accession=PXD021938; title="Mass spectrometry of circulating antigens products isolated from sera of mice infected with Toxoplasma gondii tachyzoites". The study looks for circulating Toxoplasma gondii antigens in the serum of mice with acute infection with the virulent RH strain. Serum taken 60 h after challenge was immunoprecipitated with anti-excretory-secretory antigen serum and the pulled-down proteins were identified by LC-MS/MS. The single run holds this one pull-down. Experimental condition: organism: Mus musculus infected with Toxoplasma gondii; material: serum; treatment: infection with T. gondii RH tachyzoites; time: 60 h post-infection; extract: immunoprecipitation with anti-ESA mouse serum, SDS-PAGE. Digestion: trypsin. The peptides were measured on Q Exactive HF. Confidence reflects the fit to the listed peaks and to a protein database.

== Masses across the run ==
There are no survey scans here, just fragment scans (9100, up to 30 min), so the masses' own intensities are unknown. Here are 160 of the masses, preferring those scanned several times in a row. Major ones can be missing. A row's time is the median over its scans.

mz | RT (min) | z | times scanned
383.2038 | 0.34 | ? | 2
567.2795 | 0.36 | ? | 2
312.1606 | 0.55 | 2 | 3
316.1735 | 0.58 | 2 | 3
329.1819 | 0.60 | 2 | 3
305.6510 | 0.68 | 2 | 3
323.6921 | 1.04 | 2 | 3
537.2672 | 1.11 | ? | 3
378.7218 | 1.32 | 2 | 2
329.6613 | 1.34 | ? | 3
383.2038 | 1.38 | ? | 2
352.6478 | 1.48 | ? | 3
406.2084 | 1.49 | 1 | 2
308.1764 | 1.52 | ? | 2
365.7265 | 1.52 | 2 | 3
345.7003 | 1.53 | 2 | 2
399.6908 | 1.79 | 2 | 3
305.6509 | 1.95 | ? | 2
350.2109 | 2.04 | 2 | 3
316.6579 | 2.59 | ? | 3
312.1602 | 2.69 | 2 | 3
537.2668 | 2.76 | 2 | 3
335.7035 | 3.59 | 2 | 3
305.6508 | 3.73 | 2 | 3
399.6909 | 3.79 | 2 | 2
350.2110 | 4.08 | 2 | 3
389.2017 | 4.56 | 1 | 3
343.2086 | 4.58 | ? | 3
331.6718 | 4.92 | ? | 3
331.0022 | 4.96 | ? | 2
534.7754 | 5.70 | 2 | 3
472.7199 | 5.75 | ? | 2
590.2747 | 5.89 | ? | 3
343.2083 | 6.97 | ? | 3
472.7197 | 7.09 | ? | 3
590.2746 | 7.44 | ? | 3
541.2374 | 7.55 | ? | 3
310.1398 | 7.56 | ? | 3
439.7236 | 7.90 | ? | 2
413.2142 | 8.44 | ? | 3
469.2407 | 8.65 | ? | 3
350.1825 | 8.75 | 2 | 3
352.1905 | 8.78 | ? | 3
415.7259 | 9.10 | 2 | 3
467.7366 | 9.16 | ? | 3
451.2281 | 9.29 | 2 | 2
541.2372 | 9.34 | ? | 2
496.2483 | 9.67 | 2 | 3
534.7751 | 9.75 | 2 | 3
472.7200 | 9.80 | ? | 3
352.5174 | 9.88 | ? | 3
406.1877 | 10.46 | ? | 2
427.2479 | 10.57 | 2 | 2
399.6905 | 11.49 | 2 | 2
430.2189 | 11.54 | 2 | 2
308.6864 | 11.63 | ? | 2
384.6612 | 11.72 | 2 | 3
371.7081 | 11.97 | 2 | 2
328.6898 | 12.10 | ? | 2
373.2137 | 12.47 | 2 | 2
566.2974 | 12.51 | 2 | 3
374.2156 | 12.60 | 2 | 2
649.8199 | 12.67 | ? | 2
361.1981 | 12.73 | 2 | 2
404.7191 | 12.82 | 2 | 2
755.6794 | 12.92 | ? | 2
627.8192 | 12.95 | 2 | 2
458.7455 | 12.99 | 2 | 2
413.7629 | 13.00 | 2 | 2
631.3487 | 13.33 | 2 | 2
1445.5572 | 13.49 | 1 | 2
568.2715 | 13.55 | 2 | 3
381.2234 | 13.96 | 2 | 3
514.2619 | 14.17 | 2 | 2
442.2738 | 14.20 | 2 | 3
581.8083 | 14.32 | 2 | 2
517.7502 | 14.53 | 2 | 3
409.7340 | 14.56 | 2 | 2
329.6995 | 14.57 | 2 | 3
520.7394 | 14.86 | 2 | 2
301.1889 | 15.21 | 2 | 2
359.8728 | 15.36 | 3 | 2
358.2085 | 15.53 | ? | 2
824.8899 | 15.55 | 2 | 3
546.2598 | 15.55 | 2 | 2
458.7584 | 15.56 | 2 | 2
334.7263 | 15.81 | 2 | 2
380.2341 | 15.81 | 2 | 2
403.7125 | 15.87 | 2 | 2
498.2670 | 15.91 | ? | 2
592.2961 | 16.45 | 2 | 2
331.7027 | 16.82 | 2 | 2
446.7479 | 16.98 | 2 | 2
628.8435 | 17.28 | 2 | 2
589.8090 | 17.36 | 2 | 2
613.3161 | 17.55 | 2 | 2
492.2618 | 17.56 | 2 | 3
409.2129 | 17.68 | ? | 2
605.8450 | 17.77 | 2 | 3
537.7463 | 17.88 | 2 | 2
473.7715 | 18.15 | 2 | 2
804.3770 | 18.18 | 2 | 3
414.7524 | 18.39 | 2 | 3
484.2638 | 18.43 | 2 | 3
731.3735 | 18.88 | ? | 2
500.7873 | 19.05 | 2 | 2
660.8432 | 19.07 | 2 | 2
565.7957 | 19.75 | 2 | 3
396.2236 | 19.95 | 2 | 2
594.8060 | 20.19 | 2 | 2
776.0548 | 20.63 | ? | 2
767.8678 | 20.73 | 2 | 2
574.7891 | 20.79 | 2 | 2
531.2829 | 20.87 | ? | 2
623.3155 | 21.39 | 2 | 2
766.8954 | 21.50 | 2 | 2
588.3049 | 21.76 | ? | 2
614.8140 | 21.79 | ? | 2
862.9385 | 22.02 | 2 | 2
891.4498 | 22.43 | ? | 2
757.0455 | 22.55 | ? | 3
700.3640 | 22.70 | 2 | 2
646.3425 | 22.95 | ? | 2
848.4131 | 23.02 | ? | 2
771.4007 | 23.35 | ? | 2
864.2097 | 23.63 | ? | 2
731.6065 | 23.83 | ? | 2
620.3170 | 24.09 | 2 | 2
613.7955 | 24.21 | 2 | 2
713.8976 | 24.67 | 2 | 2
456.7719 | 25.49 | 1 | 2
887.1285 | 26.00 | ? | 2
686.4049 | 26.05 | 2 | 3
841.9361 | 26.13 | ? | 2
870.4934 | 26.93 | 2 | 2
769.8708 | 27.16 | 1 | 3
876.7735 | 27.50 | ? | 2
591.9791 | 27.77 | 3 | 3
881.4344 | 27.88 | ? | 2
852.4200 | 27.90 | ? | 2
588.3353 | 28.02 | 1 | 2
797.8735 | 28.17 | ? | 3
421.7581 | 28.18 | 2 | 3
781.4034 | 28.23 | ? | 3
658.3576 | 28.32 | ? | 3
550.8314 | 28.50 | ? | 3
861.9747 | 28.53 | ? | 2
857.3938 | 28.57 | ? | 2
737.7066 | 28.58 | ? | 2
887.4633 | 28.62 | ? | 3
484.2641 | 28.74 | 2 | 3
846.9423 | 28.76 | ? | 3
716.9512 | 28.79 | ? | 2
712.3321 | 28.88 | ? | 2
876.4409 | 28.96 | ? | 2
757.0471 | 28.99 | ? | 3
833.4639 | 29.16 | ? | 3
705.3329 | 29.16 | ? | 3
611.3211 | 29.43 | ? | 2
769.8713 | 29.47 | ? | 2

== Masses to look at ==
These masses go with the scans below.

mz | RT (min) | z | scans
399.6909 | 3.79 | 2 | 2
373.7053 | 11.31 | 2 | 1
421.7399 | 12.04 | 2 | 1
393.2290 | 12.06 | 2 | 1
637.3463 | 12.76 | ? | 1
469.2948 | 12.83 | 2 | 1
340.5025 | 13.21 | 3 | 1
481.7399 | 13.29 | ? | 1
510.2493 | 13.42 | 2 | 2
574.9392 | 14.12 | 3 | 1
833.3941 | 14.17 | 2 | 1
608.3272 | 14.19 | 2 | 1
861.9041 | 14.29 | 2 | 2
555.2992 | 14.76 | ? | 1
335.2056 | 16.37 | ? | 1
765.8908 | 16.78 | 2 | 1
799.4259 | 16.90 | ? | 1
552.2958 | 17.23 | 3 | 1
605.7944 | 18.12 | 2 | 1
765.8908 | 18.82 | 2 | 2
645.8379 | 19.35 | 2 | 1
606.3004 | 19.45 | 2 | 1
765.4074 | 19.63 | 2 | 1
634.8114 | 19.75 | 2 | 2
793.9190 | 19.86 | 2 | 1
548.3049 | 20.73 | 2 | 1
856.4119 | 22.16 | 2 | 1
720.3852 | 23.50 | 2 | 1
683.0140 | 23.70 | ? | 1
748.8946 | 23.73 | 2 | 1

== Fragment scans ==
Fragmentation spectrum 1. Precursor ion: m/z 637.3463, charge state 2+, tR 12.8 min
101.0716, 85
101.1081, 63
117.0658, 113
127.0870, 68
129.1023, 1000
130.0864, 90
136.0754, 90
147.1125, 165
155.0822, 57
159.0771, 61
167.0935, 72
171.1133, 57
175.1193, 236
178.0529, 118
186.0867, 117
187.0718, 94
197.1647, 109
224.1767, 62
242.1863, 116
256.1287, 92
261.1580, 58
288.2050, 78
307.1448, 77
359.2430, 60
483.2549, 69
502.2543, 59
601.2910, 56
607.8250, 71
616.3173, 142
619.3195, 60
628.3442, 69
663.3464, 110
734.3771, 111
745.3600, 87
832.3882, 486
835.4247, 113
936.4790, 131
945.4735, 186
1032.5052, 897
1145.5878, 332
What it could be:
1. KLSISEQNAQR (near certain, 99%)
Ion assignments:
- 175.1193: y1 +R
- 616.3173: y5
- 745.3600: y6 +E
- 832.3882: y7 +S
- 945.4735: y8 +I
- 1032.5052: y9 +S
- 1145.5878: y10 +L
- 242.1863: b2 +KL
- 224.1767: b2-18
- 101.1081: a1
- 628.3442: prec-18(2+)
- 186.0867: internal-NA
- 101.0716: imm Q

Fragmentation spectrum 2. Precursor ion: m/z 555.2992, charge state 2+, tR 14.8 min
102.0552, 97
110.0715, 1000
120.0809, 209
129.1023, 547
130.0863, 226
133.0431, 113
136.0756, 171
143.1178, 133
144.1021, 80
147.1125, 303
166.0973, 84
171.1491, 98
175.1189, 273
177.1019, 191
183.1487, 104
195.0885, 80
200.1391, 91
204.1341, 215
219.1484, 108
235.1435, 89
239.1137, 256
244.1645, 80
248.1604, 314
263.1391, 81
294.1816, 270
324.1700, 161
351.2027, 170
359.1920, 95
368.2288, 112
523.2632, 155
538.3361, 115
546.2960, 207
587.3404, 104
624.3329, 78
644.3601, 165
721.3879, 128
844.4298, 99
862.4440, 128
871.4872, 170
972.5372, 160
What it could be:
1. HTNLGPLETK (near certain, 99%)
Ion assignments:
- 147.1125: y1 +K
- 248.1604: y2 +T
- 587.3404: y5 +PLE
- 644.3601: y6 +G
- 871.4872: y8 +NL
- 972.5372: y9 +T
- 239.1137: b2 +HT
- 523.2632: b5 +NLG
- 862.4440: b8 +PLE
- 129.1023: y1-18
- 130.0863: y1-17
- 359.1920: y3-18
- 844.4298: b8-18
- 546.2960: prec-18(2+)
- 102.0552: imm E
- 110.0715: imm H

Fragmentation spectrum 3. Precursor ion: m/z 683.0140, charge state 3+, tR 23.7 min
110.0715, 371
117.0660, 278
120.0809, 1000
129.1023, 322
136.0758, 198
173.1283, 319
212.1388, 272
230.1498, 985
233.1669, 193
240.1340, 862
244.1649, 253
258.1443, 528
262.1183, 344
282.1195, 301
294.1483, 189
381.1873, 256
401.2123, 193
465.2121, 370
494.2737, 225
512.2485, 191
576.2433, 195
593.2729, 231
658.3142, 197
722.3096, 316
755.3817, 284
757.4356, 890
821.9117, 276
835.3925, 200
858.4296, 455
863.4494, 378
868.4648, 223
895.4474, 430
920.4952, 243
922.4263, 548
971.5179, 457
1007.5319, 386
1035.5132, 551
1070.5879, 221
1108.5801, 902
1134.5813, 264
What it could be:
1. GSIFNLGSHVLSLEQGNM[+15.9949]K (near certain, 99%)
Ion assignments:
- 294.1483: y2 +M[+15.9949]K
- 465.2121: y4 +GN
- 593.2729: y5 +Q
- 722.3096: y6 +E
- 835.3925: y7 +L
- 922.4263: y8 +S
- 1035.5132: y9 +L
- 1134.5813: y10 +V
- 821.9117: y15(2+)
- 895.4474: y16(2+) +F
- 258.1443: b3 +GSI
- 129.1023: y1-18
- 401.2123: y4-64
- 576.2433: y5-17
- 658.3142: y6-64
- 858.4296: y8-64
- 971.5179: y9-64
- 1070.5879: y10-64
- 863.4494: y16-64(2+)
- 240.1340: b3-18
- 1108.5801: b11-17
- 117.0660: a2
- 230.1498: a3
- 262.1183: internal-FN
- 282.1195: internal-GSH
- 381.1873: internal-GSHV
- 110.0715: imm H
- 120.0809: imm F

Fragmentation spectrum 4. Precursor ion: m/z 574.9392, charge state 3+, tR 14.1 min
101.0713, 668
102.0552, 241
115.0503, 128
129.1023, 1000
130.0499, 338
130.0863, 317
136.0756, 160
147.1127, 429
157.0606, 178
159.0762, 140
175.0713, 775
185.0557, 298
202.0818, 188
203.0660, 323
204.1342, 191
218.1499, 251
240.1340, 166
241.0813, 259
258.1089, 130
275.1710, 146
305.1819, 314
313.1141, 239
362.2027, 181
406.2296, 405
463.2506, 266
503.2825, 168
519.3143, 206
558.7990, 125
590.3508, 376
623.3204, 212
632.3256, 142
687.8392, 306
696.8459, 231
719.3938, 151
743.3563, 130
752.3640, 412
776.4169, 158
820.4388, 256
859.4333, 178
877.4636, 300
What it could be:
1. DSQEEEKTE[+57.0215]ALTSAK (toss-up, 50%)
2. DSQEEE[+57.0215]KTEALTSAK (long shot, 10%)
3. DSQEE[+57.0215]EKTEALTSAK (long shot, 10%)
4. DSQEEEK[+57.0215]TEALTSAK (long shot, 5%)
These differ only in where the modification sits.
Ion assignments for the first candidate:
- 147.1127: y1 +K
- 218.1499: y2 +A
- 305.1819: y3 +S
- 406.2296: y4 +T
- 519.3143: y5 +L
- 590.3508: y6 +A
- 776.4169: y7 +E[+57.0215]
- 877.4636: y8 +T
- 503.2825: y9(2+) +K
- 632.3256: y11(2+) +EE
- 696.8459: y12(2+) +E
- 203.0660: b2 +DS
- 129.1023: y1-18
- 130.0863: y1-17
- 558.7990: y10-18(2+)
- 623.3204: y11-18(2+)
- 687.8392: y12-18(2+)
- 752.3640: y13-17(2+)
- 185.0557: b2-18
- 313.1141: b3-18
- 175.0713: a2
- 159.0762: internal-SA
- 258.1089: internal-QE
- 101.0713: imm Q
- 102.0552: imm E

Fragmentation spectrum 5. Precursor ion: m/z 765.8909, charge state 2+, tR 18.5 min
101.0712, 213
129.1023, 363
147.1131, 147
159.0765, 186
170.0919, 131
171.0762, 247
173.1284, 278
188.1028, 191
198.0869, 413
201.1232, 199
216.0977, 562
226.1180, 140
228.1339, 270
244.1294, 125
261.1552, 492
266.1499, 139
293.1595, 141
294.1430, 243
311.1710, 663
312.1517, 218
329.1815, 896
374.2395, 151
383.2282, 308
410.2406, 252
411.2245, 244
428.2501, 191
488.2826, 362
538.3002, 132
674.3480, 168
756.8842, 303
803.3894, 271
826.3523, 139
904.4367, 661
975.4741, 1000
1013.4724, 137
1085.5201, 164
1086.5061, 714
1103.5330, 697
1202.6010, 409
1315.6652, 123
What it could be:
1. QSLVQATEE[+57.0215]NLNK (likely, 70%)
Ion assignments:
- 147.1131: y1 +K
- 261.1552: y2 +N
- 374.2395: y3 +L
- 488.2826: y4 +N
- 674.3480: y5 +E[+57.0215]
- 803.3894: y6 +E
- 904.4367: y7 +T
- 975.4741: y8 +A
- 1103.5330: y9 +Q
- 1202.6010: y10 +V
- 216.0977: b2 +QS
- 329.1815: b3 +L
- 428.2501: b4 +V
- 129.1023: y1-18
- 244.1294: y2-17
- 1085.5201: y9-18
- 1086.5061: y9-17
- 198.0869: b2-18
- 311.1710: b3-18
- 312.1517: b3-17
- 410.2406: b4-18
- 411.2245: b4-17
- 538.3002: b5-18
- 101.0712: a1
- 188.1028: a2
- 756.8842: prec-18(2+)
- 173.1284: internal-SL-28
- 201.1232: internal-SL
- 228.1339: internal-VQ

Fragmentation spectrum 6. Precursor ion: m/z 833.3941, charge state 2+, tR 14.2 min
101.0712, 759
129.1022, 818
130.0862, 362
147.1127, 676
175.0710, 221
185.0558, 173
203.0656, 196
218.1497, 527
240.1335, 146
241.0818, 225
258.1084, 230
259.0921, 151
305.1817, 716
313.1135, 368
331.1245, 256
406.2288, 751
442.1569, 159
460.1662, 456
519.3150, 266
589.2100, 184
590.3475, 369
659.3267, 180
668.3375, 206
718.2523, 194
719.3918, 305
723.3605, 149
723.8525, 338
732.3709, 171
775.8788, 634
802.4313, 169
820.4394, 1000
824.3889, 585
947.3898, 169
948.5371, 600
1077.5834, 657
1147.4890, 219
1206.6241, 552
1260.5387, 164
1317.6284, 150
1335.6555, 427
What it could be:
1. DSQEEEKTEALTSAK (near certain, 99%)
Ion assignments:
- 147.1127: y1 +K
- 218.1497: y2 +A
- 305.1817: y3 +S
- 406.2288: y4 +T
- 519.3150: y5 +L
- 590.3475: y6 +A
- 719.3918: y7 +E
- 820.4394: y8 +T
- 948.5371: y9 +K
- 1077.5834: y10 +E
- 1206.6241: y11 +E
- 1335.6555: y12 +E
- 668.3375: y12(2+)
- 732.3709: y13(2+) +Q
- 775.8788: y14(2+) +S
- 203.0656: b2 +DS
- 331.1245: b3 +Q
- 460.1662: b4 +E
- 589.2100: b5 +E
- 718.2523: b6 +E
- 947.3898: b8 +KT
- 1147.4890: b10 +EA
- 129.1022: y1-18
- 130.0862: y1-17
- 802.4313: y8-18
- 659.3267: y12-18(2+)
- 723.3605: y13-18(2+)
- 723.8525: y13-17(2+)
- 185.0558: b2-18
- 313.1135: b3-18
- 442.1569: b4-18
- 175.0710: a2
- 824.3889: prec-18(2+)
- 241.0818: internal-EE-18
- 258.1084: internal-QE
- 259.0921: internal-EE
- 101.0712: imm Q

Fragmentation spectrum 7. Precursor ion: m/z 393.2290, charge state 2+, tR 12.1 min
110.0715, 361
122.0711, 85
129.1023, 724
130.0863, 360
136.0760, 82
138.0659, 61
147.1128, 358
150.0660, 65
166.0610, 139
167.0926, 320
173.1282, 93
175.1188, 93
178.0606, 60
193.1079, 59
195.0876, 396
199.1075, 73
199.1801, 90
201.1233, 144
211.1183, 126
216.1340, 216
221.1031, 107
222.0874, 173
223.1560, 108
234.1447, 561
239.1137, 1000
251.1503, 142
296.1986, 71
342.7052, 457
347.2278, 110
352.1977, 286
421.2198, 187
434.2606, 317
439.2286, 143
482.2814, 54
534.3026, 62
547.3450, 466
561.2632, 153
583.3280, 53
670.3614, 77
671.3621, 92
What it could be:
1. THISISK (near certain, 99%)
Ion assignments:
- 147.1128: y1 +K
- 234.1447: y2 +S
- 347.2278: y3 +I
- 434.2606: y4 +S
- 547.3450: y5 +I
- 342.7052: y6(2+) +H
- 239.1137: b2 +TH
- 352.1977: b3 +I
- 439.2286: b4 +S
- 129.1023: y1-18
- 130.0863: y1-17
- 216.1340: y2-18
- 221.1031: b2-18
- 421.2198: b4-18
- 534.3026: b5-18
- 211.1183: a2
- 173.1282: internal-IS-28
- 201.1233: internal-IS
- 223.1560: internal-HI-28
- 251.1503: internal-HI
- 110.0715: imm H

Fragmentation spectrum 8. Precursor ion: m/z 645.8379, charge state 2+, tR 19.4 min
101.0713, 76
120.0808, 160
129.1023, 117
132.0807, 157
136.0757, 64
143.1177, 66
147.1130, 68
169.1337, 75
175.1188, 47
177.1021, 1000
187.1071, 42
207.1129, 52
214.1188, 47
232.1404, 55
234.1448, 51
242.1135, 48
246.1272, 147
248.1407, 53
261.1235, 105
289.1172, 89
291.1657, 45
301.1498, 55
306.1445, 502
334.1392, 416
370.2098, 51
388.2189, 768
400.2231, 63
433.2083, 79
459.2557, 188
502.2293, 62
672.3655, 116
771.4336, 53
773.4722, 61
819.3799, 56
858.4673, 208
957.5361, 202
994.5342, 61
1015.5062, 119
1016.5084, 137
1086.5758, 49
What it could be:
1. [+57.0215]-FEVSVNVAPGSK (likely, 80%)
2. FE[+57.0215]VSVNVAPGSK (long shot, 5%)
These differ only in where the modification sits.
Ion assignments for the first candidate:
- 147.1130: y1 +K
- 234.1448: y2 +S
- 291.1657: y3 +G
- 388.2189: y4 +P
- 459.2557: y5 +A
- 672.3655: y7 +NV
- 771.4336: y8 +V
- 858.4673: y9 +S
- 957.5361: y10 +V
- 1086.5758: y11 +E
- 334.1392: b2 +[+57.0215]-FE
- 433.2083: b3 +V
- 129.1023: y1-18
- 370.2098: y4-18
- 502.2293: b4-18
- 177.1021: a1
- 306.1445: a2
- 187.1071: internal-VS
- 214.1188: internal-VN
- 242.1135: internal-PGS
- 301.1498: internal-SVN
- 120.0808: imm F

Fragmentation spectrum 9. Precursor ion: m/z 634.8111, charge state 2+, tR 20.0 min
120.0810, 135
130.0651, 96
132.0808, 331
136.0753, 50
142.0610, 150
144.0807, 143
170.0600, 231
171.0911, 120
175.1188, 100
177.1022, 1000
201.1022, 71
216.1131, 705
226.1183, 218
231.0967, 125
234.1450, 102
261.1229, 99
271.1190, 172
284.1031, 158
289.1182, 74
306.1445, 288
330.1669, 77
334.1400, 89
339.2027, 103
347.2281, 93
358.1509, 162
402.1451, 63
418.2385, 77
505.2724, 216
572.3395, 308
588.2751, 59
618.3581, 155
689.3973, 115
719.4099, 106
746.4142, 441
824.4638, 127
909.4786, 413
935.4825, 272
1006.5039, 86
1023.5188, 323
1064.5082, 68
What it could be:
1. [+57.0215]-FESEFPQISK (likely, 65%)
2. FE[+57.0215]SEFPQISK (long shot, 5%)
These differ only in where the modification sits.
Ion assignments for the first candidate:
- 234.1450: y2 +SK
- 347.2281: y3 +I
- 572.3395: y5 +PQ
- 719.4099: y6 +F
- 935.4825: y8 +SE
- 334.1400: b2 +[+57.0215]-FE
- 177.1022: a1
- 306.1445: a2
- 339.2027: internal-PQI
- 120.0810: imm F

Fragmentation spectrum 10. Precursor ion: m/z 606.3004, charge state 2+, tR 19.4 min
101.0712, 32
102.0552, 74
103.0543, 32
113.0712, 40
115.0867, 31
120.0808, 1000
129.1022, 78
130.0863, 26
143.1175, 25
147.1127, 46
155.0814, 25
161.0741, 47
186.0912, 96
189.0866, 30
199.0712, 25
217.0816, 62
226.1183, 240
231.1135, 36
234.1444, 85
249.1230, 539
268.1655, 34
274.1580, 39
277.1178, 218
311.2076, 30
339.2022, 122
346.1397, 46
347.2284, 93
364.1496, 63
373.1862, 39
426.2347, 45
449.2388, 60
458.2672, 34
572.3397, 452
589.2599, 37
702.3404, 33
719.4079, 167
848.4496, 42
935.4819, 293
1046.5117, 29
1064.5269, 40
What it could be:
1. FESEFPQISK (near certain, 99%)
Ion assignments:
- 147.1127: y1 +K
- 234.1444: y2 +S
- 347.2284: y3 +I
- 572.3397: y5 +PQ
- 719.4079: y6 +F
- 848.4496: y7 +E
- 935.4819: y8 +S
- 1064.5269: y9 +E
- 277.1178: b2 +FE
- 364.1496: b3 +S
- 129.1022: y1-18
- 130.0863: y1-17
- 1046.5117: y9-18
- 346.1397: b3-18
- 249.1230: a2
- 189.0866: internal-ES-28
- 199.0712: internal-ES-18
- 217.0816: internal-ES
- 226.1183: internal-PQ
- 339.2022: internal-PQI
- 373.1862: internal-FPQ
- 426.2347: internal-PQIS
- 101.0712: imm Q
- 102.0552: imm E
- 120.0808: imm F

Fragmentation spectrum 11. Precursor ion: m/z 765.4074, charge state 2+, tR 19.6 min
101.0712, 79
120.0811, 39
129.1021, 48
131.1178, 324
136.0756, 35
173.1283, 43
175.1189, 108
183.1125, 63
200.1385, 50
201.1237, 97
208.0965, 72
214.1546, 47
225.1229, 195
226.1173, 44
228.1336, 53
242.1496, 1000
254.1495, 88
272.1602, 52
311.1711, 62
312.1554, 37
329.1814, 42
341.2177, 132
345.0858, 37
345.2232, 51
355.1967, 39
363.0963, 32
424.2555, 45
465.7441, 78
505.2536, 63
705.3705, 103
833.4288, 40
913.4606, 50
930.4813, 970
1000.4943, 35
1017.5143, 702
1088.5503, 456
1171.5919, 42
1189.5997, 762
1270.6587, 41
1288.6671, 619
What it could be:
1. LQVTASPQSLC[+57.0215]GLR (near certain, 99%)
Ion assignments:
- 175.1189: y1 +R
- 345.2232: y3 +GL
- 505.2536: y4 +C[+57.0215]
- 705.3705: y6 +SL
- 833.4288: y7 +Q
- 930.4813: y8 +P
- 465.7441: y8(2+)
- 1017.5143: y9 +S
- 1088.5503: y10 +A
- 1189.5997: y11 +T
- 1288.6671: y12 +V
- 242.1496: b2 +LQ
- 341.2177: b3 +V
- 913.4606: y8-17
- 1000.4943: y9-17
- 1171.5919: y11-18
- 1270.6587: y12-18
- 225.1229: b2-17
- 424.2555: b4-18
- 214.1546: a2
- 173.1283: internal-VT-28
- 183.1125: internal-VT-18
- 200.1385: internal-QV-28
- 201.1237: internal-VT
- 226.1173: internal-PQ
- 228.1336: internal-QV
- 254.1495: internal-VTA-18
- 272.1602: internal-VTA
- 311.1711: internal-QVT-18
- 329.1814: internal-QVT
- 101.0712: imm Q

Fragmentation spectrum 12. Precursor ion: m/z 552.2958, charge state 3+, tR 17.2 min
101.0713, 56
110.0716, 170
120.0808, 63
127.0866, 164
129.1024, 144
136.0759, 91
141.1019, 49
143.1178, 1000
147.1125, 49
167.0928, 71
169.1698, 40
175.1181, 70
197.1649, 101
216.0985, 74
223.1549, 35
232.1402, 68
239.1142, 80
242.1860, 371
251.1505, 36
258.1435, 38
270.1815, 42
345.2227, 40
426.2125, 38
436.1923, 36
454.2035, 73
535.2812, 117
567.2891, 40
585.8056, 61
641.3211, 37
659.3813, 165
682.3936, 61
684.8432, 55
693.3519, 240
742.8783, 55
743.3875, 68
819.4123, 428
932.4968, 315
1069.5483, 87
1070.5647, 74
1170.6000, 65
What it could be:
1. [+57.0215]-LVSQTHLC[+57.0215]GGSIIGR (likely, 80%)
Ion assignments:
- 175.1181: y1 +R
- 232.1402: y2 +G
- 345.2227: y3 +I
- 659.3813: y7
- 819.4123: y8 +C[+57.0215]
- 932.4968: y9 +L
- 1069.5483: y10 +H
- 535.2812: y10(2+)
- 1170.6000: y11 +T
- 585.8056: y11(2+)
- 693.3519: y13(2+) +SQ
- 742.8783: y14(2+) +V
- 270.1815: b2 +[+57.0215]-LV
- 641.3211: y12-17(2+)
- 684.8432: y13-17(2+)
- 143.1178: a1
- 242.1860: a2
- 216.0985: internal-SQ
- 223.1549: internal-HL-28
- 239.1142: internal-TH
- 251.1505: internal-HL
- 258.1435: internal-GSI
- 454.2035: internal-SQTH
- 101.0713: imm Q
- 110.0716: imm H

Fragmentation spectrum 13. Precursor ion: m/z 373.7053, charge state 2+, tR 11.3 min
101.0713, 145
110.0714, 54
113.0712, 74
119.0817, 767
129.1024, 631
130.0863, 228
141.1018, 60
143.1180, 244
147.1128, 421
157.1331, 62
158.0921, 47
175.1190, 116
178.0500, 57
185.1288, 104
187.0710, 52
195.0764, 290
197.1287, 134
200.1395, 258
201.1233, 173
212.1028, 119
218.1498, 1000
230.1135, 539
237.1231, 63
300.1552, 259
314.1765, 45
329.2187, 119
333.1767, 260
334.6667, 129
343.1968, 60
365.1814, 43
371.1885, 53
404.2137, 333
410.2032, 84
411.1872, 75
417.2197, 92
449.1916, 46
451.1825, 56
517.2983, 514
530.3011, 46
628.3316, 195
What it could be:
1. TQIADAK (near certain, 99%)
Ion assignments:
- 147.1128: y1 +K
- 218.1498: y2 +A
- 333.1767: y3 +D
- 404.2137: y4 +A
- 517.2983: y5 +I
- 230.1135: b2 +TQ
- 343.1968: b3 +I
- 129.1024: y1-18
- 130.0863: y1-17
- 200.1395: y2-18
- 201.1233: y2-17
- 628.3316: y6-17
- 314.1765: y6-18(2+)
- 212.1028: b2-18
- 157.1331: internal-IA-28
- 185.1288: internal-IA
- 187.0710: internal-AD
- 300.1552: internal-IAD
- 101.0713: imm Q

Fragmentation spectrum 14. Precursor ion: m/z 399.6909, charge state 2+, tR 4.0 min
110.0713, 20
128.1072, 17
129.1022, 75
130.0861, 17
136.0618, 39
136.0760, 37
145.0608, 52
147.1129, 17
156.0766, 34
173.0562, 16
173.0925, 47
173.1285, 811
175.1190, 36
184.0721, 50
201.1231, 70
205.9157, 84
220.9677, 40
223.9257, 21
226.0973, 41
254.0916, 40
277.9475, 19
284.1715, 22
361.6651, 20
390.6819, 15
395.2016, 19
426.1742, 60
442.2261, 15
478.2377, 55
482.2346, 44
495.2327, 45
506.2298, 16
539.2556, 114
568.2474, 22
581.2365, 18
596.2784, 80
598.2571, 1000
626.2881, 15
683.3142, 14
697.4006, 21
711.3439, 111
What it could be: unidentified

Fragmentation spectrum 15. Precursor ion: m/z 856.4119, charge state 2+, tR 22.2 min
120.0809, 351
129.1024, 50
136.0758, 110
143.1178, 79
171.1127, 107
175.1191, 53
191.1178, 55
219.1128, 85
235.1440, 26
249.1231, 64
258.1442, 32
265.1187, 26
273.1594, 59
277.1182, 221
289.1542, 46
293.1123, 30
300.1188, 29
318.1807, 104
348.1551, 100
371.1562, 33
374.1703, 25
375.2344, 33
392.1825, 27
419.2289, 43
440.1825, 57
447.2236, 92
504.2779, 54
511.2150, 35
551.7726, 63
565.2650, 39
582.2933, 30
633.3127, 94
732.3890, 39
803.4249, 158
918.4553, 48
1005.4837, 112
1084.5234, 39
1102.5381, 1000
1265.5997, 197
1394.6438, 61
What it could be:
1. VAFEYPSDAVEEVTR (near certain, 99%)
Ion assignments:
- 175.1191: y1 +R
- 375.2344: y3 +VT
- 504.2779: y4 +E
- 732.3890: y6 +VE
- 803.4249: y7 +A
- 918.4553: y8 +D
- 1005.4837: y9 +S
- 1102.5381: y10 +P
- 551.7726: y10(2+)
- 1265.5997: y11 +Y
- 1394.6438: y12 +E
- 171.1127: b2 +VA
- 318.1807: b3 +F
- 447.2236: b4 +E
- 1084.5234: y10-18
- 143.1178: a2
- 419.2289: a4
- 191.1178: internal-AF-28
- 219.1128: internal-AF
- 249.1231: internal-FE-28
- 265.1187: internal-EY-28
- 277.1182: internal-FE
- 293.1123: internal-EY
- 300.1188: internal-PSD
- 348.1551: internal-AFE
- 371.1562: internal-PSDA
- 440.1825: internal-FEY
- 511.2150: internal-AFEY
- 120.0809: imm F
- 136.0758: imm Y

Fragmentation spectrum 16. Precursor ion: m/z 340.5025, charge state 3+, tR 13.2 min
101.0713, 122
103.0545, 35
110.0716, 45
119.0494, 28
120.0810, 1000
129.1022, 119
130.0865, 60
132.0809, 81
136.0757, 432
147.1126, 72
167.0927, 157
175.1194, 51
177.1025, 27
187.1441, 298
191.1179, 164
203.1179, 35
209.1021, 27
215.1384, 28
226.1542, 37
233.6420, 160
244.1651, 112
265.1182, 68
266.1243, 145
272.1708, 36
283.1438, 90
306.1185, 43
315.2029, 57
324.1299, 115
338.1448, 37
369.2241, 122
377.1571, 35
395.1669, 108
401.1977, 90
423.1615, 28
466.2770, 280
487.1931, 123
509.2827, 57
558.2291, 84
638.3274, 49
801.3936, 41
What it could be:
1. AFYEH[+57.0215]APK (likely, 75%)
Ion assignments:
- 147.1126: y1 +K
- 244.1651: y2 +P
- 315.2029: y3 +A
- 509.2827: y4 +H[+57.0215]
- 638.3274: y5 +E
- 801.3936: y6 +Y
- 401.1977: y6(2+)
- 129.1022: y1-18
- 130.0865: y1-17
- 226.1542: y2-18
- 191.1179: a2
- 266.1243: internal-H[+57.0215]A
- 306.1185: internal-EH[+57.0215]-18
- 324.1299: internal-EH[+57.0215]
- 377.1571: internal-EH[+57.0215]A-18
- 395.1669: internal-EH[+57.0215]A
- 487.1931: internal-YEH[+57.0215]
- 558.2291: internal-YEH[+57.0215]A
- 110.0716: imm H
- 120.0810: imm F
- 136.0757: imm Y

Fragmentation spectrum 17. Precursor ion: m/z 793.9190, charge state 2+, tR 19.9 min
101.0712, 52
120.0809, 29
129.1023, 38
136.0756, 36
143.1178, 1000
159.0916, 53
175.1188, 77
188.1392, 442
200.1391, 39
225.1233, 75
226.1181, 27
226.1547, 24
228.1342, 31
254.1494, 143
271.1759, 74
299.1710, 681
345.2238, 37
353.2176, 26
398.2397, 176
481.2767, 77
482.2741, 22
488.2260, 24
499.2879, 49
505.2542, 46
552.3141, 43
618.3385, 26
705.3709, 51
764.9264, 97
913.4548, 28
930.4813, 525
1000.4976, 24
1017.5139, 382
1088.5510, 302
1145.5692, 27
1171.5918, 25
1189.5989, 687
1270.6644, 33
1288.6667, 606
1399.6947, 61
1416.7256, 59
Relative to scan 11, the neutral mass is about 57.02 Da heavier. Shared peaks include scan 11's y3, y4, y6, y8, y9, y10, y11 and y12. Moved by the same mass: that scan's b2 to 299.1710, b3 to 398.2397.
What it could be:
1. [+57.0215]-LQVTASPQSLC[+57.0215]GLR (very likely, 90%)
Ion assignments:
- 175.1188: y1 +R
- 345.2238: y3 +GL
- 505.2542: y4 +C[+57.0215]
- 618.3385: y5 +L
- 705.3709: y6 +S
- 930.4813: y8 +PQ
- 1017.5139: y9 +S
- 1088.5510: y10 +A
- 1189.5989: y11 +T
- 1288.6667: y12 +V
- 1416.7256: y13 +Q
- 299.1710: b2 +[+57.0215]-LQ
- 398.2397: b3 +V
- 499.2879: b4 +T
- 488.2260: y4-17
- 913.4548: y8-17
- 1171.5918: y11-18
- 1270.6644: y12-18
- 1399.6947: y13-17
- 481.2767: b4-18
- 552.3141: b5-18
- 143.1178: a1
- 271.1759: a2
- 200.1391: internal-QV-28
- 226.1181: internal-PQ
- 228.1342: internal-QV
- 101.0712: imm Q

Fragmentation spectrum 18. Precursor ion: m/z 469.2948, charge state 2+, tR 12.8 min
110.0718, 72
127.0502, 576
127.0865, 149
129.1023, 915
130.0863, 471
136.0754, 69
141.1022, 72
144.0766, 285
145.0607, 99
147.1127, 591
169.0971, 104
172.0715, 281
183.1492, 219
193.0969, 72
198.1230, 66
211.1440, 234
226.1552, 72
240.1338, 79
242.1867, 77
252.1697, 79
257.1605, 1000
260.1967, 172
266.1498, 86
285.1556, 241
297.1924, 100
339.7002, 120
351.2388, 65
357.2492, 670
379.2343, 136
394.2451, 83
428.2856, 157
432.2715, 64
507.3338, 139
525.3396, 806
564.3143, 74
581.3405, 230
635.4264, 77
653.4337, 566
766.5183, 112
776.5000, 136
What it could be:
1. [+57.0215]-NLKPAPIK (very likely, 90%)
Ion assignments:
- 147.1127: y1 +K
- 260.1967: y2 +I
- 357.2492: y3 +P
- 428.2856: y4 +A
- 525.3396: y5 +P
- 653.4337: y6 +K
- 766.5183: y7 +L
- 172.0715: b1 +[+57.0215]-N
- 285.1556: b2 +L
- 581.3405: b5 +KPA
- 339.7002: b6(2+) +P
- 129.1023: y1-18
- 130.0863: y1-17
- 242.1867: y2-18
- 564.3143: b5-17
- 144.0766: a1
- 257.1605: a2
- 141.1022: internal-PA-28
- 169.0971: internal-PA
- 183.1492: internal-PI-28
- 211.1440: internal-PI
- 226.1552: internal-KP
- 266.1498: internal-PAP
- 297.1924: internal-KPA
- 379.2343: internal-PAPI
- 394.2451: internal-KPAP

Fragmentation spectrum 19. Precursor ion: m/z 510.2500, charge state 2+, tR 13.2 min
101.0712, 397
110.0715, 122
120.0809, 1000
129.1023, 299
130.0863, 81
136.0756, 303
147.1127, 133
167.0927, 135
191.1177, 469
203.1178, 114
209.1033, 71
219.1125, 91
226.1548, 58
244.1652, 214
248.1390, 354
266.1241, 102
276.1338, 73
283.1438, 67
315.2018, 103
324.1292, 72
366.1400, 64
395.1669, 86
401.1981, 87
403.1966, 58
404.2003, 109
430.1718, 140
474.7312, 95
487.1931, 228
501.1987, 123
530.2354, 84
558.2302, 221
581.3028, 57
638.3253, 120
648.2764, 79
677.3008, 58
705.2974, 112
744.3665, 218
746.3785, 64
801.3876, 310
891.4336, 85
What it could be:
1. AFYEH[+57.0215]APK (toss-up, 50%)
2. AFYE[+57.0215]HAPK (long shot, 15%)
3. [+57.0215]-AFYEHAPK (long shot, 5%)
These differ only in where the modification sits.
Ion assignments for the first candidate:
- 147.1127: y1 +K
- 244.1652: y2 +P
- 315.2018: y3 +A
- 638.3253: y5 +EH[+57.0215]
- 801.3876: y6 +Y
- 401.1981: y6(2+)
- 474.7312: y7(2+) +F
- 219.1125: b2 +AF
- 705.2974: b5 +YEH[+57.0215]
- 129.1023: y1-18
- 130.0863: y1-17
- 226.1548: y2-18
- 191.1177: a2
- 677.3008: a5
- 266.1241: internal-H[+57.0215]A
- 324.1292: internal-EH[+57.0215]
- 395.1669: internal-EH[+57.0215]A
- 487.1931: internal-YEH[+57.0215]
- 558.2302: internal-YEH[+57.0215]A
- 110.0715: imm H
- 120.0809: imm F
- 136.0756: imm Y

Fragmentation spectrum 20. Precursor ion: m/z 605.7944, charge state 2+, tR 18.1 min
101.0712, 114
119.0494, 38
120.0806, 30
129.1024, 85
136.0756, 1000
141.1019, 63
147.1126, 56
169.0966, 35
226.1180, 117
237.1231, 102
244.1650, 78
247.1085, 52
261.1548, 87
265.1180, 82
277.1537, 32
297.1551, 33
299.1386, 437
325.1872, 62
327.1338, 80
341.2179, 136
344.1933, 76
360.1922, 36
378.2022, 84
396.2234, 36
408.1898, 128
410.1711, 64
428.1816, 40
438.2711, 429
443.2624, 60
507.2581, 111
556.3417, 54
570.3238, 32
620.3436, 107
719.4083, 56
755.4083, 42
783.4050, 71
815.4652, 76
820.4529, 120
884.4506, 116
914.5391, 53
What it could be:
1. YYTYLVM[+15.9949]NK (near certain, 99%)
Ion assignments:
- 147.1126: y1 +K
- 261.1548: y2 +N
- 408.1898: y3 +M[+15.9949]
- 507.2581: y4 +V
- 620.3436: y5 +L
- 783.4050: y6 +Y
- 884.4506: y7 +T
- 327.1338: b2 +YY
- 428.1816: b3 +T
- 129.1024: y1-18
- 344.1933: y3-64
- 443.2624: y4-64
- 556.3417: y5-64
- 719.4083: y6-64
- 820.4529: y7-64
- 410.1711: b3-18
- 299.1386: a2
- 237.1231: internal-YT-28
- 247.1085: internal-VM[+15.9949]
- 265.1180: internal-YT
- 277.1537: internal-YL
- 360.1922: internal-LVM[+15.9949]
- 378.2022: internal-TYL
- 136.0756: imm Y
Further peaks fit a co-eluting peptide: APQVYTIPPPK (2+, m/z 605.84): b2 169.0966, y2 244.1650, b3 297.1551, y3 341.2179, b4 396.2234, y4 438.2711, y7 815.4652

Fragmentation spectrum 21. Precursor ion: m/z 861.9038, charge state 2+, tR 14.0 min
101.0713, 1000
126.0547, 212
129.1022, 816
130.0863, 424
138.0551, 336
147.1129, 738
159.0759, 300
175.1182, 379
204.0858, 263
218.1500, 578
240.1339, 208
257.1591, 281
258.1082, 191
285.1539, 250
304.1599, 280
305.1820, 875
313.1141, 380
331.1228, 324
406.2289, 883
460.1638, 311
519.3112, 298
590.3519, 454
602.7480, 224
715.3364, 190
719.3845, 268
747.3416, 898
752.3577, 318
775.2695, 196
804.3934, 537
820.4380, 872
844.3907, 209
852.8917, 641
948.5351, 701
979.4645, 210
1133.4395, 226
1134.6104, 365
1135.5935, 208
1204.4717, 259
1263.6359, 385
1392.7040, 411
Compared with scan 6, the neutral mass is about 57.02 Da heavier. The peaks in common include that scan's y2, y3, y4, y5, y6, y7, y8 and y9. Shifted by that mass, divided by the ion's charge: scan 6's b6 to 775.2695, y10 to 1134.6104, y11 to 1263.6359, y12 to 1392.7040, y14(2+) to 804.3934.
What it could be:
1. DSQEEE[+57.0215]KTEALTSAK (likely, 65%)
2. DSQEE[+57.0215]EKTEALTSAK (long shot, 5%)
These differ only in where the modification sits.
Ion assignments for the first candidate:
- 147.1129: y1 +K
- 218.1500: y2 +A
- 305.1820: y3 +S
- 406.2289: y4 +T
- 519.3112: y5 +L
- 590.3519: y6 +A
- 719.3845: y7 +E
- 820.4380: y8 +T
- 948.5351: y9 +K
- 1134.6104: y10 +E[+57.0215]
- 1263.6359: y11 +E
- 1392.7040: y12 +E
- 804.3934: y14(2+) +SQ
- 331.1228: b3 +DSQ
- 460.1638: b4 +E
- 775.2695: b6 +EE[+57.0215]
- 1133.4395: b9 +KTE
- 602.7480: b10(2+) +A
- 129.1022: y1-18
- 130.0863: y1-17
- 752.3577: y13-17(2+)
- 313.1141: b3-18
- 852.8917: prec-18(2+)
- 159.0759: internal-SA
- 258.1082: internal-QE
- 101.0713: imm Q

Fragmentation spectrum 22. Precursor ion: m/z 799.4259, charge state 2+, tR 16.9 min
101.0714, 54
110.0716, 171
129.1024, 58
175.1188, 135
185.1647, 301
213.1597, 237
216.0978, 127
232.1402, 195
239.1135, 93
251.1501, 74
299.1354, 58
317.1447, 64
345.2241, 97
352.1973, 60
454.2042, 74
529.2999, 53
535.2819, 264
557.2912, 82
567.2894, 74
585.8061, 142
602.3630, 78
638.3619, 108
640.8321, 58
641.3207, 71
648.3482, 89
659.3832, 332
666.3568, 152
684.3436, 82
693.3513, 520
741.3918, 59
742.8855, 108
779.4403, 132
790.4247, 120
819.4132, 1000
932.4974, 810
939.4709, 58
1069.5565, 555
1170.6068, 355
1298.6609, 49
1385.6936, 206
What it could be:
1. LVSQTHLC[+57.0215]GGSIIGR (near certain, 99%)
Ion assignments:
- 175.1188: y1 +R
- 232.1402: y2 +G
- 345.2241: y3 +I
- 602.3630: y6 +GSI
- 659.3832: y7 +G
- 819.4132: y8 +C[+57.0215]
- 932.4974: y9 +L
- 1069.5565: y10 +H
- 535.2819: y10(2+)
- 1170.6068: y11 +T
- 585.8061: y11(2+)
- 1298.6609: y12 +Q
- 1385.6936: y13 +S
- 693.3513: y13(2+)
- 742.8855: y14(2+) +V
- 213.1597: b2 +LV
- 529.2999: b5 +SQT
- 666.3568: b6 +H
- 779.4403: b7 +L
- 939.4709: b8 +C[+57.0215]
- 640.8321: y12-18(2+)
- 641.3207: y12-17(2+)
- 684.3436: y13-18(2+)
- 648.3482: b6-18
- 185.1647: a2
- 638.3619: a6
- 790.4247: prec-18(2+)
- 216.0978: internal-SQ
- 239.1135: internal-TH
- 251.1501: internal-HL
- 299.1354: internal-SQT-18
- 317.1447: internal-SQT
- 352.1973: internal-THL
- 454.2042: internal-SQTH
- 101.0714: imm Q
- 110.0716: imm H

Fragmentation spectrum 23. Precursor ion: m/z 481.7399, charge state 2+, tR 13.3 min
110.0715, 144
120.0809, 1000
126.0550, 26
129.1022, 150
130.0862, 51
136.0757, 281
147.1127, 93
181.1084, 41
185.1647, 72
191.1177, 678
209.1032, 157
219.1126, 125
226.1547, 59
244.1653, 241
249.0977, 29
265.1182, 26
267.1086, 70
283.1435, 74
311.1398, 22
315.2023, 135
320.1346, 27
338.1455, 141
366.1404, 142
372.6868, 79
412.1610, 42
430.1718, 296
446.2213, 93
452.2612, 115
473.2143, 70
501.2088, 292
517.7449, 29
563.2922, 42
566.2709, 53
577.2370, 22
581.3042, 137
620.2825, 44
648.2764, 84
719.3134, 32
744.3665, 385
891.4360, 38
What it could be:
1. AFYEHAPK (near certain, 99%)
Ion assignments:
- 147.1127: y1 +K
- 244.1653: y2 +P
- 315.2023: y3 +A
- 452.2612: y4 +H
- 581.3042: y5 +E
- 744.3665: y6 +Y
- 372.6868: y6(2+)
- 891.4360: y7 +F
- 446.2213: y7(2+)
- 219.1126: b2 +AF
- 648.2764: b5 +YEH
- 719.3134: b6 +A
- 129.1022: y1-18
- 130.0862: y1-17
- 226.1547: y2-18
- 563.2922: y5-18
- 191.1177: a2
- 620.2825: a5
- 181.1084: internal-HA-28
- 209.1032: internal-HA
- 249.0977: internal-EH-18
- 267.1086: internal-EH
- 283.1435: internal-FY-28
- 311.1398: internal-FY
- 320.1346: internal-EHA-18
- 338.1455: internal-EHA
- 412.1610: internal-YEH-18
- 430.1718: internal-YEH
- 501.2088: internal-YEHA
- 577.2370: internal-FYEH
- 110.0715: imm H
- 120.0809: imm F
- 136.0757: imm Y

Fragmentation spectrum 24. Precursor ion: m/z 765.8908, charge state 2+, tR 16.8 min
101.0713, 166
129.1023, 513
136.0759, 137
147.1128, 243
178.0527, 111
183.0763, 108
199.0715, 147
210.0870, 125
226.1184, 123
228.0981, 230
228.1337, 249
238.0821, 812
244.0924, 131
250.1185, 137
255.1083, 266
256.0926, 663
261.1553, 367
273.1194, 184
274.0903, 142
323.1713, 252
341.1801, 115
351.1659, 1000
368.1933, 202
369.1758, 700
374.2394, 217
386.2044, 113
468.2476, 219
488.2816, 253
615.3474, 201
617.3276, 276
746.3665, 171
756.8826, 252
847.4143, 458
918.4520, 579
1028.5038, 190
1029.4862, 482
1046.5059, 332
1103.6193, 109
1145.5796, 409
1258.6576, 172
What it could be: no confident match

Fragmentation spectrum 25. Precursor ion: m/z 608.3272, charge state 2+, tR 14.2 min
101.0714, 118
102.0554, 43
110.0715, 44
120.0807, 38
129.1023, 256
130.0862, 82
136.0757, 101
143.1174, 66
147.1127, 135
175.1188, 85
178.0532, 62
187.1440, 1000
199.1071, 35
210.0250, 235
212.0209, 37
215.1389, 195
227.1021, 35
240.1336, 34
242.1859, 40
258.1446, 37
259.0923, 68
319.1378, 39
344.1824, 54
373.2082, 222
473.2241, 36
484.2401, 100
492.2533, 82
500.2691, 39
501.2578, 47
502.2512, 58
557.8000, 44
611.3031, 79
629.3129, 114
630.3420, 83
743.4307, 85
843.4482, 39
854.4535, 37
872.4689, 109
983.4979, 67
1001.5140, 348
What it could be:
1. TIEELKEPEK (near certain, 99%)
Ion assignments:
- 147.1127: y1 +K
- 373.2082: y3 +PE
- 502.2512: y4 +E
- 630.3420: y5 +K
- 743.4307: y6 +L
- 872.4689: y7 +E
- 1001.5140: y8 +E
- 501.2578: y8(2+)
- 557.8000: y9(2+) +I
- 215.1389: b2 +TI
- 344.1824: b3 +E
- 473.2241: b4 +E
- 843.4482: b7 +LKE
- 129.1023: y1-18
- 130.0862: y1-17
- 258.1446: y2-18
- 484.2401: y4-18
- 854.4535: y7-18
- 983.4979: y8-18
- 492.2533: y8-18(2+)
- 187.1440: a2
- 199.1071: internal-EP-28
- 227.1021: internal-EP
- 242.1859: internal-LK
- 259.0923: internal-EE
- 500.2691: internal-EELK
- 102.0554: imm E

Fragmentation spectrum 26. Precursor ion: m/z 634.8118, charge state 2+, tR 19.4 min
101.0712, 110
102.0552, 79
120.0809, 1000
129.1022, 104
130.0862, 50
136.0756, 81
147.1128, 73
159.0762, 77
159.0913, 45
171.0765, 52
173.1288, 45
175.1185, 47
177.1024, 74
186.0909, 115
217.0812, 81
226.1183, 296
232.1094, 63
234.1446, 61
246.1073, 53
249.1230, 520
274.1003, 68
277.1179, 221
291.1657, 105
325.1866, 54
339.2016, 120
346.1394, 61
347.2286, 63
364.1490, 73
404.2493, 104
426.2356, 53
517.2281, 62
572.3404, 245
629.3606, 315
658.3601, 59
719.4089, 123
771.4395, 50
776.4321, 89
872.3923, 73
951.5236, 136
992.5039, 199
Relative to scan 10, this peptide measures about 57.02 Da heavier. Recurring here: scan 10's b2, b3, y1, y2, y3, y5 and y6. Moved by the same mass: that scan's y8 to 992.5039.
What it could be:
1. FESE[+57.0215]FPQISK (likely, 75%)
Ion assignments:
- 147.1128: y1 +K
- 234.1446: y2 +S
- 347.2286: y3 +I
- 572.3404: y5 +PQ
- 719.4089: y6 +F
- 992.5039: y8 +SE[+57.0215]
- 277.1179: b2 +FE
- 364.1490: b3 +S
- 129.1022: y1-18
- 130.0862: y1-17
- 346.1394: b3-18
- 249.1230: a2
- 217.0812: internal-ES
- 226.1183: internal-PQ
- 339.2016: internal-PQI
- 426.2356: internal-PQIS
- 101.0712: imm Q
- 102.0552: imm E
- 120.0809: imm F

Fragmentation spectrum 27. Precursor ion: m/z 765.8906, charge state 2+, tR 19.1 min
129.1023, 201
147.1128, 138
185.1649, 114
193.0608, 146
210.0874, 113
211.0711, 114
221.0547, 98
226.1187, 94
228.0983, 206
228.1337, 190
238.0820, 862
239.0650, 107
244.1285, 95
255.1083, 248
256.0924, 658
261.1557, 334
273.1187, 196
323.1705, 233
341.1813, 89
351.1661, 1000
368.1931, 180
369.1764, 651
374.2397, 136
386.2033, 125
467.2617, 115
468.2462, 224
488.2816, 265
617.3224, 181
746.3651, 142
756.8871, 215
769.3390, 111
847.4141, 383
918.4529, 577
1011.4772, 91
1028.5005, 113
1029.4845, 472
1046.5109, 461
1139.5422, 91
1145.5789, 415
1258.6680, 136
What it could be: not identified

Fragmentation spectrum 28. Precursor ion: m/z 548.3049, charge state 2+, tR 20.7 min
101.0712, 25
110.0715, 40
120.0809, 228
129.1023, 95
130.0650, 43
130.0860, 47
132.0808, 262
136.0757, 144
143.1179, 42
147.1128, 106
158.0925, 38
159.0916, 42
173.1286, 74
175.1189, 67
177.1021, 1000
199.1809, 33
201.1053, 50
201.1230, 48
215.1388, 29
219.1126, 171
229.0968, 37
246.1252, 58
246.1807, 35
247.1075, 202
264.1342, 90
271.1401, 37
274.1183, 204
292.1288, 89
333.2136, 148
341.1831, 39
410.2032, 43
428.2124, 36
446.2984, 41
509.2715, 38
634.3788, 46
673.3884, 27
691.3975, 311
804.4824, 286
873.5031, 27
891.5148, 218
What it could be:
1. [+57.0215]-FSLGSTISVK (very likely, 85%)
Ion assignments:
- 147.1128: y1 +K
- 246.1807: y2 +V
- 333.2136: y3 +S
- 446.2984: y4 +I
- 634.3788: y6 +ST
- 691.3975: y7 +G
- 804.4824: y8 +L
- 891.5148: y9 +S
- 292.1288: b2 +[+57.0215]-FS
- 129.1023: y1-18
- 130.0860: y1-17
- 673.3884: y7-18
- 873.5031: y9-18
- 274.1183: b2-18
- 177.1021: a1
- 264.1342: a2
- 173.1286: internal-SL-28
- 201.1230: internal-SL
- 215.1388: internal-TI
- 120.0809: imm F

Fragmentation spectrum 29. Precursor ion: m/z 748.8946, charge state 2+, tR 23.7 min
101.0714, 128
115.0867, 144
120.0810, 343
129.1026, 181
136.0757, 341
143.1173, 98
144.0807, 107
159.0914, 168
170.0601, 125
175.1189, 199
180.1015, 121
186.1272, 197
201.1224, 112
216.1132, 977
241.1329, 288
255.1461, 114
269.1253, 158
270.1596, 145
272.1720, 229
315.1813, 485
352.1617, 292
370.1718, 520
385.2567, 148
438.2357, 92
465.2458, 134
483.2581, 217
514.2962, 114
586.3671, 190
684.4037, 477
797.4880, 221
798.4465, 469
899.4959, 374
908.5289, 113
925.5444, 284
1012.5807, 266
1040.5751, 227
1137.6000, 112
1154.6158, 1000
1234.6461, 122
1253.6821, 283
What it could be:
1. [+57.0215]-WVNDQLGIELPR (very likely, 85%)
Ion assignments:
- 175.1189: y1 +R
- 272.1720: y2 +P
- 385.2567: y3 +L
- 514.2962: y4 +E
- 684.4037: y6 +GI
- 797.4880: y7 +L
- 925.5444: y8 +Q
- 1040.5751: y9 +D
- 1154.6158: y10 +N
- 1253.6821: y11 +V
- 255.1461: y2-17
- 908.5289: y8-17
- 1137.6000: y10-17
- 216.1132: a1
- 315.1813: a2
- 101.0714: imm Q
- 159.0914: imm W

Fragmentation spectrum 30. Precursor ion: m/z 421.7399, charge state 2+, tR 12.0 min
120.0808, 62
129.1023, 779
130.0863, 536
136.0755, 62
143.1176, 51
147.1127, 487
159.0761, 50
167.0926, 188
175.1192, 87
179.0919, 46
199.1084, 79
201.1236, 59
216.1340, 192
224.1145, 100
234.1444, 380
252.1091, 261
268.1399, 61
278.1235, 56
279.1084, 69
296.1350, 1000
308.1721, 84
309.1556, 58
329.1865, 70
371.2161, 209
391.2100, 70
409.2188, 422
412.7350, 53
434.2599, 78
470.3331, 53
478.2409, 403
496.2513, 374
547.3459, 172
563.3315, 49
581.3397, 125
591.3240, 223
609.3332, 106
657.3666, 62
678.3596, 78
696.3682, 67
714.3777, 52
Compared with scan 7, the neutral mass is about 57.02 Da heavier. The peaks in common include that scan's y1, y2, y4 and y5. Moved by the same mass, divided by the ion's charge: scan 7's b2 to 296.1350, b3 to 409.2188, b4 to 496.2513, y6(2+) to 371.2161.
What it could be:
1. TH[+57.0215]ISISK (toss-up, 60%)
2. [+57.0215]-THISISK (long shot, 10%)
These differ only in where the modification sits.
Ion assignments for the first candidate:
- 147.1127: y1 +K
- 234.1444: y2 +S
- 434.2599: y4 +SI
- 547.3459: y5 +I
- 371.2161: y6(2+) +H[+57.0215]
- 296.1350: b2 +TH[+57.0215]
- 409.2188: b3 +I
- 496.2513: b4 +S
- 609.3332: b5 +I
- 696.3682: b6 +S
- 129.1023: y1-18
- 130.0863: y1-17
- 216.1340: y2-18
- 278.1235: b2-18
- 391.2100: b3-18
- 478.2409: b4-18
- 591.3240: b5-18
- 678.3596: b6-18
- 268.1399: a2
- 581.3397: a5
- 412.7350: prec-18(2+)
- 201.1236: internal-IS
- 308.1721: internal-H[+57.0215]I

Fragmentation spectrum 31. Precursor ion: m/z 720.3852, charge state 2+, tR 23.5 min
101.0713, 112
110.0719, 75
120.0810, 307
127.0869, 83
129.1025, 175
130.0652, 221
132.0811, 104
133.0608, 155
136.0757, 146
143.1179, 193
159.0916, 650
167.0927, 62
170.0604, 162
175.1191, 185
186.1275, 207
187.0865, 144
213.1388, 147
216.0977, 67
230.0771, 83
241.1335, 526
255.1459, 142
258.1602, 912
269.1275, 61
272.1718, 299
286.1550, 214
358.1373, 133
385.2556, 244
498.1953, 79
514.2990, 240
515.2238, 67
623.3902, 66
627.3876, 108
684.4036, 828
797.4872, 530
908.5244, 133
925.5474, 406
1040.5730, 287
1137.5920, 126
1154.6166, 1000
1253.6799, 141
Compared with scan 29, this peptide measures about 57.02 Da lighter. The peaks in common include that scan's y3, y4, y6, y7, y8, y9, y10 and y11.
What it could be:
1. WVNDQLGIELPR (near certain, 99%)
Ion assignments:
- 175.1191: y1 +R
- 272.1718: y2 +P
- 385.2556: y3 +L
- 514.2990: y4 +E
- 627.3876: y5 +I
- 684.4036: y6 +G
- 797.4872: y7 +L
- 925.5474: y8 +Q
- 1040.5730: y9 +D
- 1154.6166: y10 +N
- 1253.6799: y11 +V
- 286.1550: b2 +WV
- 515.2238: b4 +ND
- 255.1459: y2-17
- 908.5244: y8-17
- 1137.5920: y10-17
- 498.1953: b4-17
- 258.1602: a2
- 230.0771: internal-ND
- 358.1373: internal-NDQ
- 101.0713: imm Q
- 159.0916: imm W

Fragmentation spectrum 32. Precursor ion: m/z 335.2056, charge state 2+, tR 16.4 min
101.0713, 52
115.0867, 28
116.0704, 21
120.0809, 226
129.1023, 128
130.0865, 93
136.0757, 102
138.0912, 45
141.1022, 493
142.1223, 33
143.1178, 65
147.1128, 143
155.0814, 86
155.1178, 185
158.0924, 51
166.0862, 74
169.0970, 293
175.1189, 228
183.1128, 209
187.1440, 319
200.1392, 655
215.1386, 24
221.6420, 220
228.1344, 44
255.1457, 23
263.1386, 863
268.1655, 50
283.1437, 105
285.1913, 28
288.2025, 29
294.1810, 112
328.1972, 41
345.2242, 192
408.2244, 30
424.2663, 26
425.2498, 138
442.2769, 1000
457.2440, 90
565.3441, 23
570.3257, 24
What it could be:
1. GLGPGLR (toss-up, 50%)
Ion assignments:
- 175.1189: y1 +R
- 288.2025: y2 +L
- 345.2242: y3 +G
- 442.2769: y4 +P
- 221.6420: y4(2+)
- 228.1344: b3 +GLG
- 158.0924: y1-17
- 328.1972: y3-17
- 424.2663: y4-18
- 425.2498: y4-17
- 143.1178: a2
- 200.1392: a3
- 155.0814: internal-GP
- 268.1655: internal-LGP

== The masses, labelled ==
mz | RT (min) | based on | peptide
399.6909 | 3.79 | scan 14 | not assigned
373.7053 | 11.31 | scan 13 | TQIADAK
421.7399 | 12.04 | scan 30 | TH[+57.0215]ISISK (uncertain)
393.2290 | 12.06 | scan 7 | THISISK
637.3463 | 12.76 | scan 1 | KLSISEQNAQR
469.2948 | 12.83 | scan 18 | [+57.0215]-NLKPAPIK
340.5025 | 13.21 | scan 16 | AFYEH[+57.0215]APK (uncertain)
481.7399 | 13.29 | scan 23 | AFYEHAPK
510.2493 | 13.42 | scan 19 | AFYEH[+57.0215]APK (only a guess)
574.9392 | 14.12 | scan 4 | DSQEEEKTE[+57.0215]ALTSAK (only a guess)
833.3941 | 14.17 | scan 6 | DSQEEEKTEALTSAK
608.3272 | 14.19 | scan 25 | TIEELKEPEK
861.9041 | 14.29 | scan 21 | DSQEEE[+57.0215]KTEALTSAK (uncertain)
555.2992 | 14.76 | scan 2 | HTNLGPLETK
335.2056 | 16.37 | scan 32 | GLGPGLR (only a guess)
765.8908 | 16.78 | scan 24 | not assigned
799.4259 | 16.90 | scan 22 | LVSQTHLC[+57.0215]GGSIIGR
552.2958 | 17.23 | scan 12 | [+57.0215]-LVSQTHLC[+57.0215]GGSIIGR (uncertain)
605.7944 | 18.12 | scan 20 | YYTYLVM[+15.9949]NK
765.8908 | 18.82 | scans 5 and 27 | QSLVQATEE[+57.0215]NLNK (uncertain)
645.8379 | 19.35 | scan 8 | [+57.0215]-FEVSVNVAPGSK (site uncertain)
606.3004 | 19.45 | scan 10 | FESEFPQISK
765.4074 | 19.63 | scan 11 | LQVTASPQSLC[+57.0215]GLR
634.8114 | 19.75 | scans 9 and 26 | FESE[+57.0215]FPQISK (uncertain)
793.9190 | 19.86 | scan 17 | [+57.0215]-LQVTASPQSLC[+57.0215]GLR
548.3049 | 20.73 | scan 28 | [+57.0215]-FSLGSTISVK
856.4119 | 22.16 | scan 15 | VAFEYPSDAVEEVTR
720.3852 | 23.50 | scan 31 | WVNDQLGIELPR
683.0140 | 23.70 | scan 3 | GSIFNLGSHVLSLEQGNM[+15.9949]K
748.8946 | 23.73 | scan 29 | [+57.0215]-WVNDQLGIELPR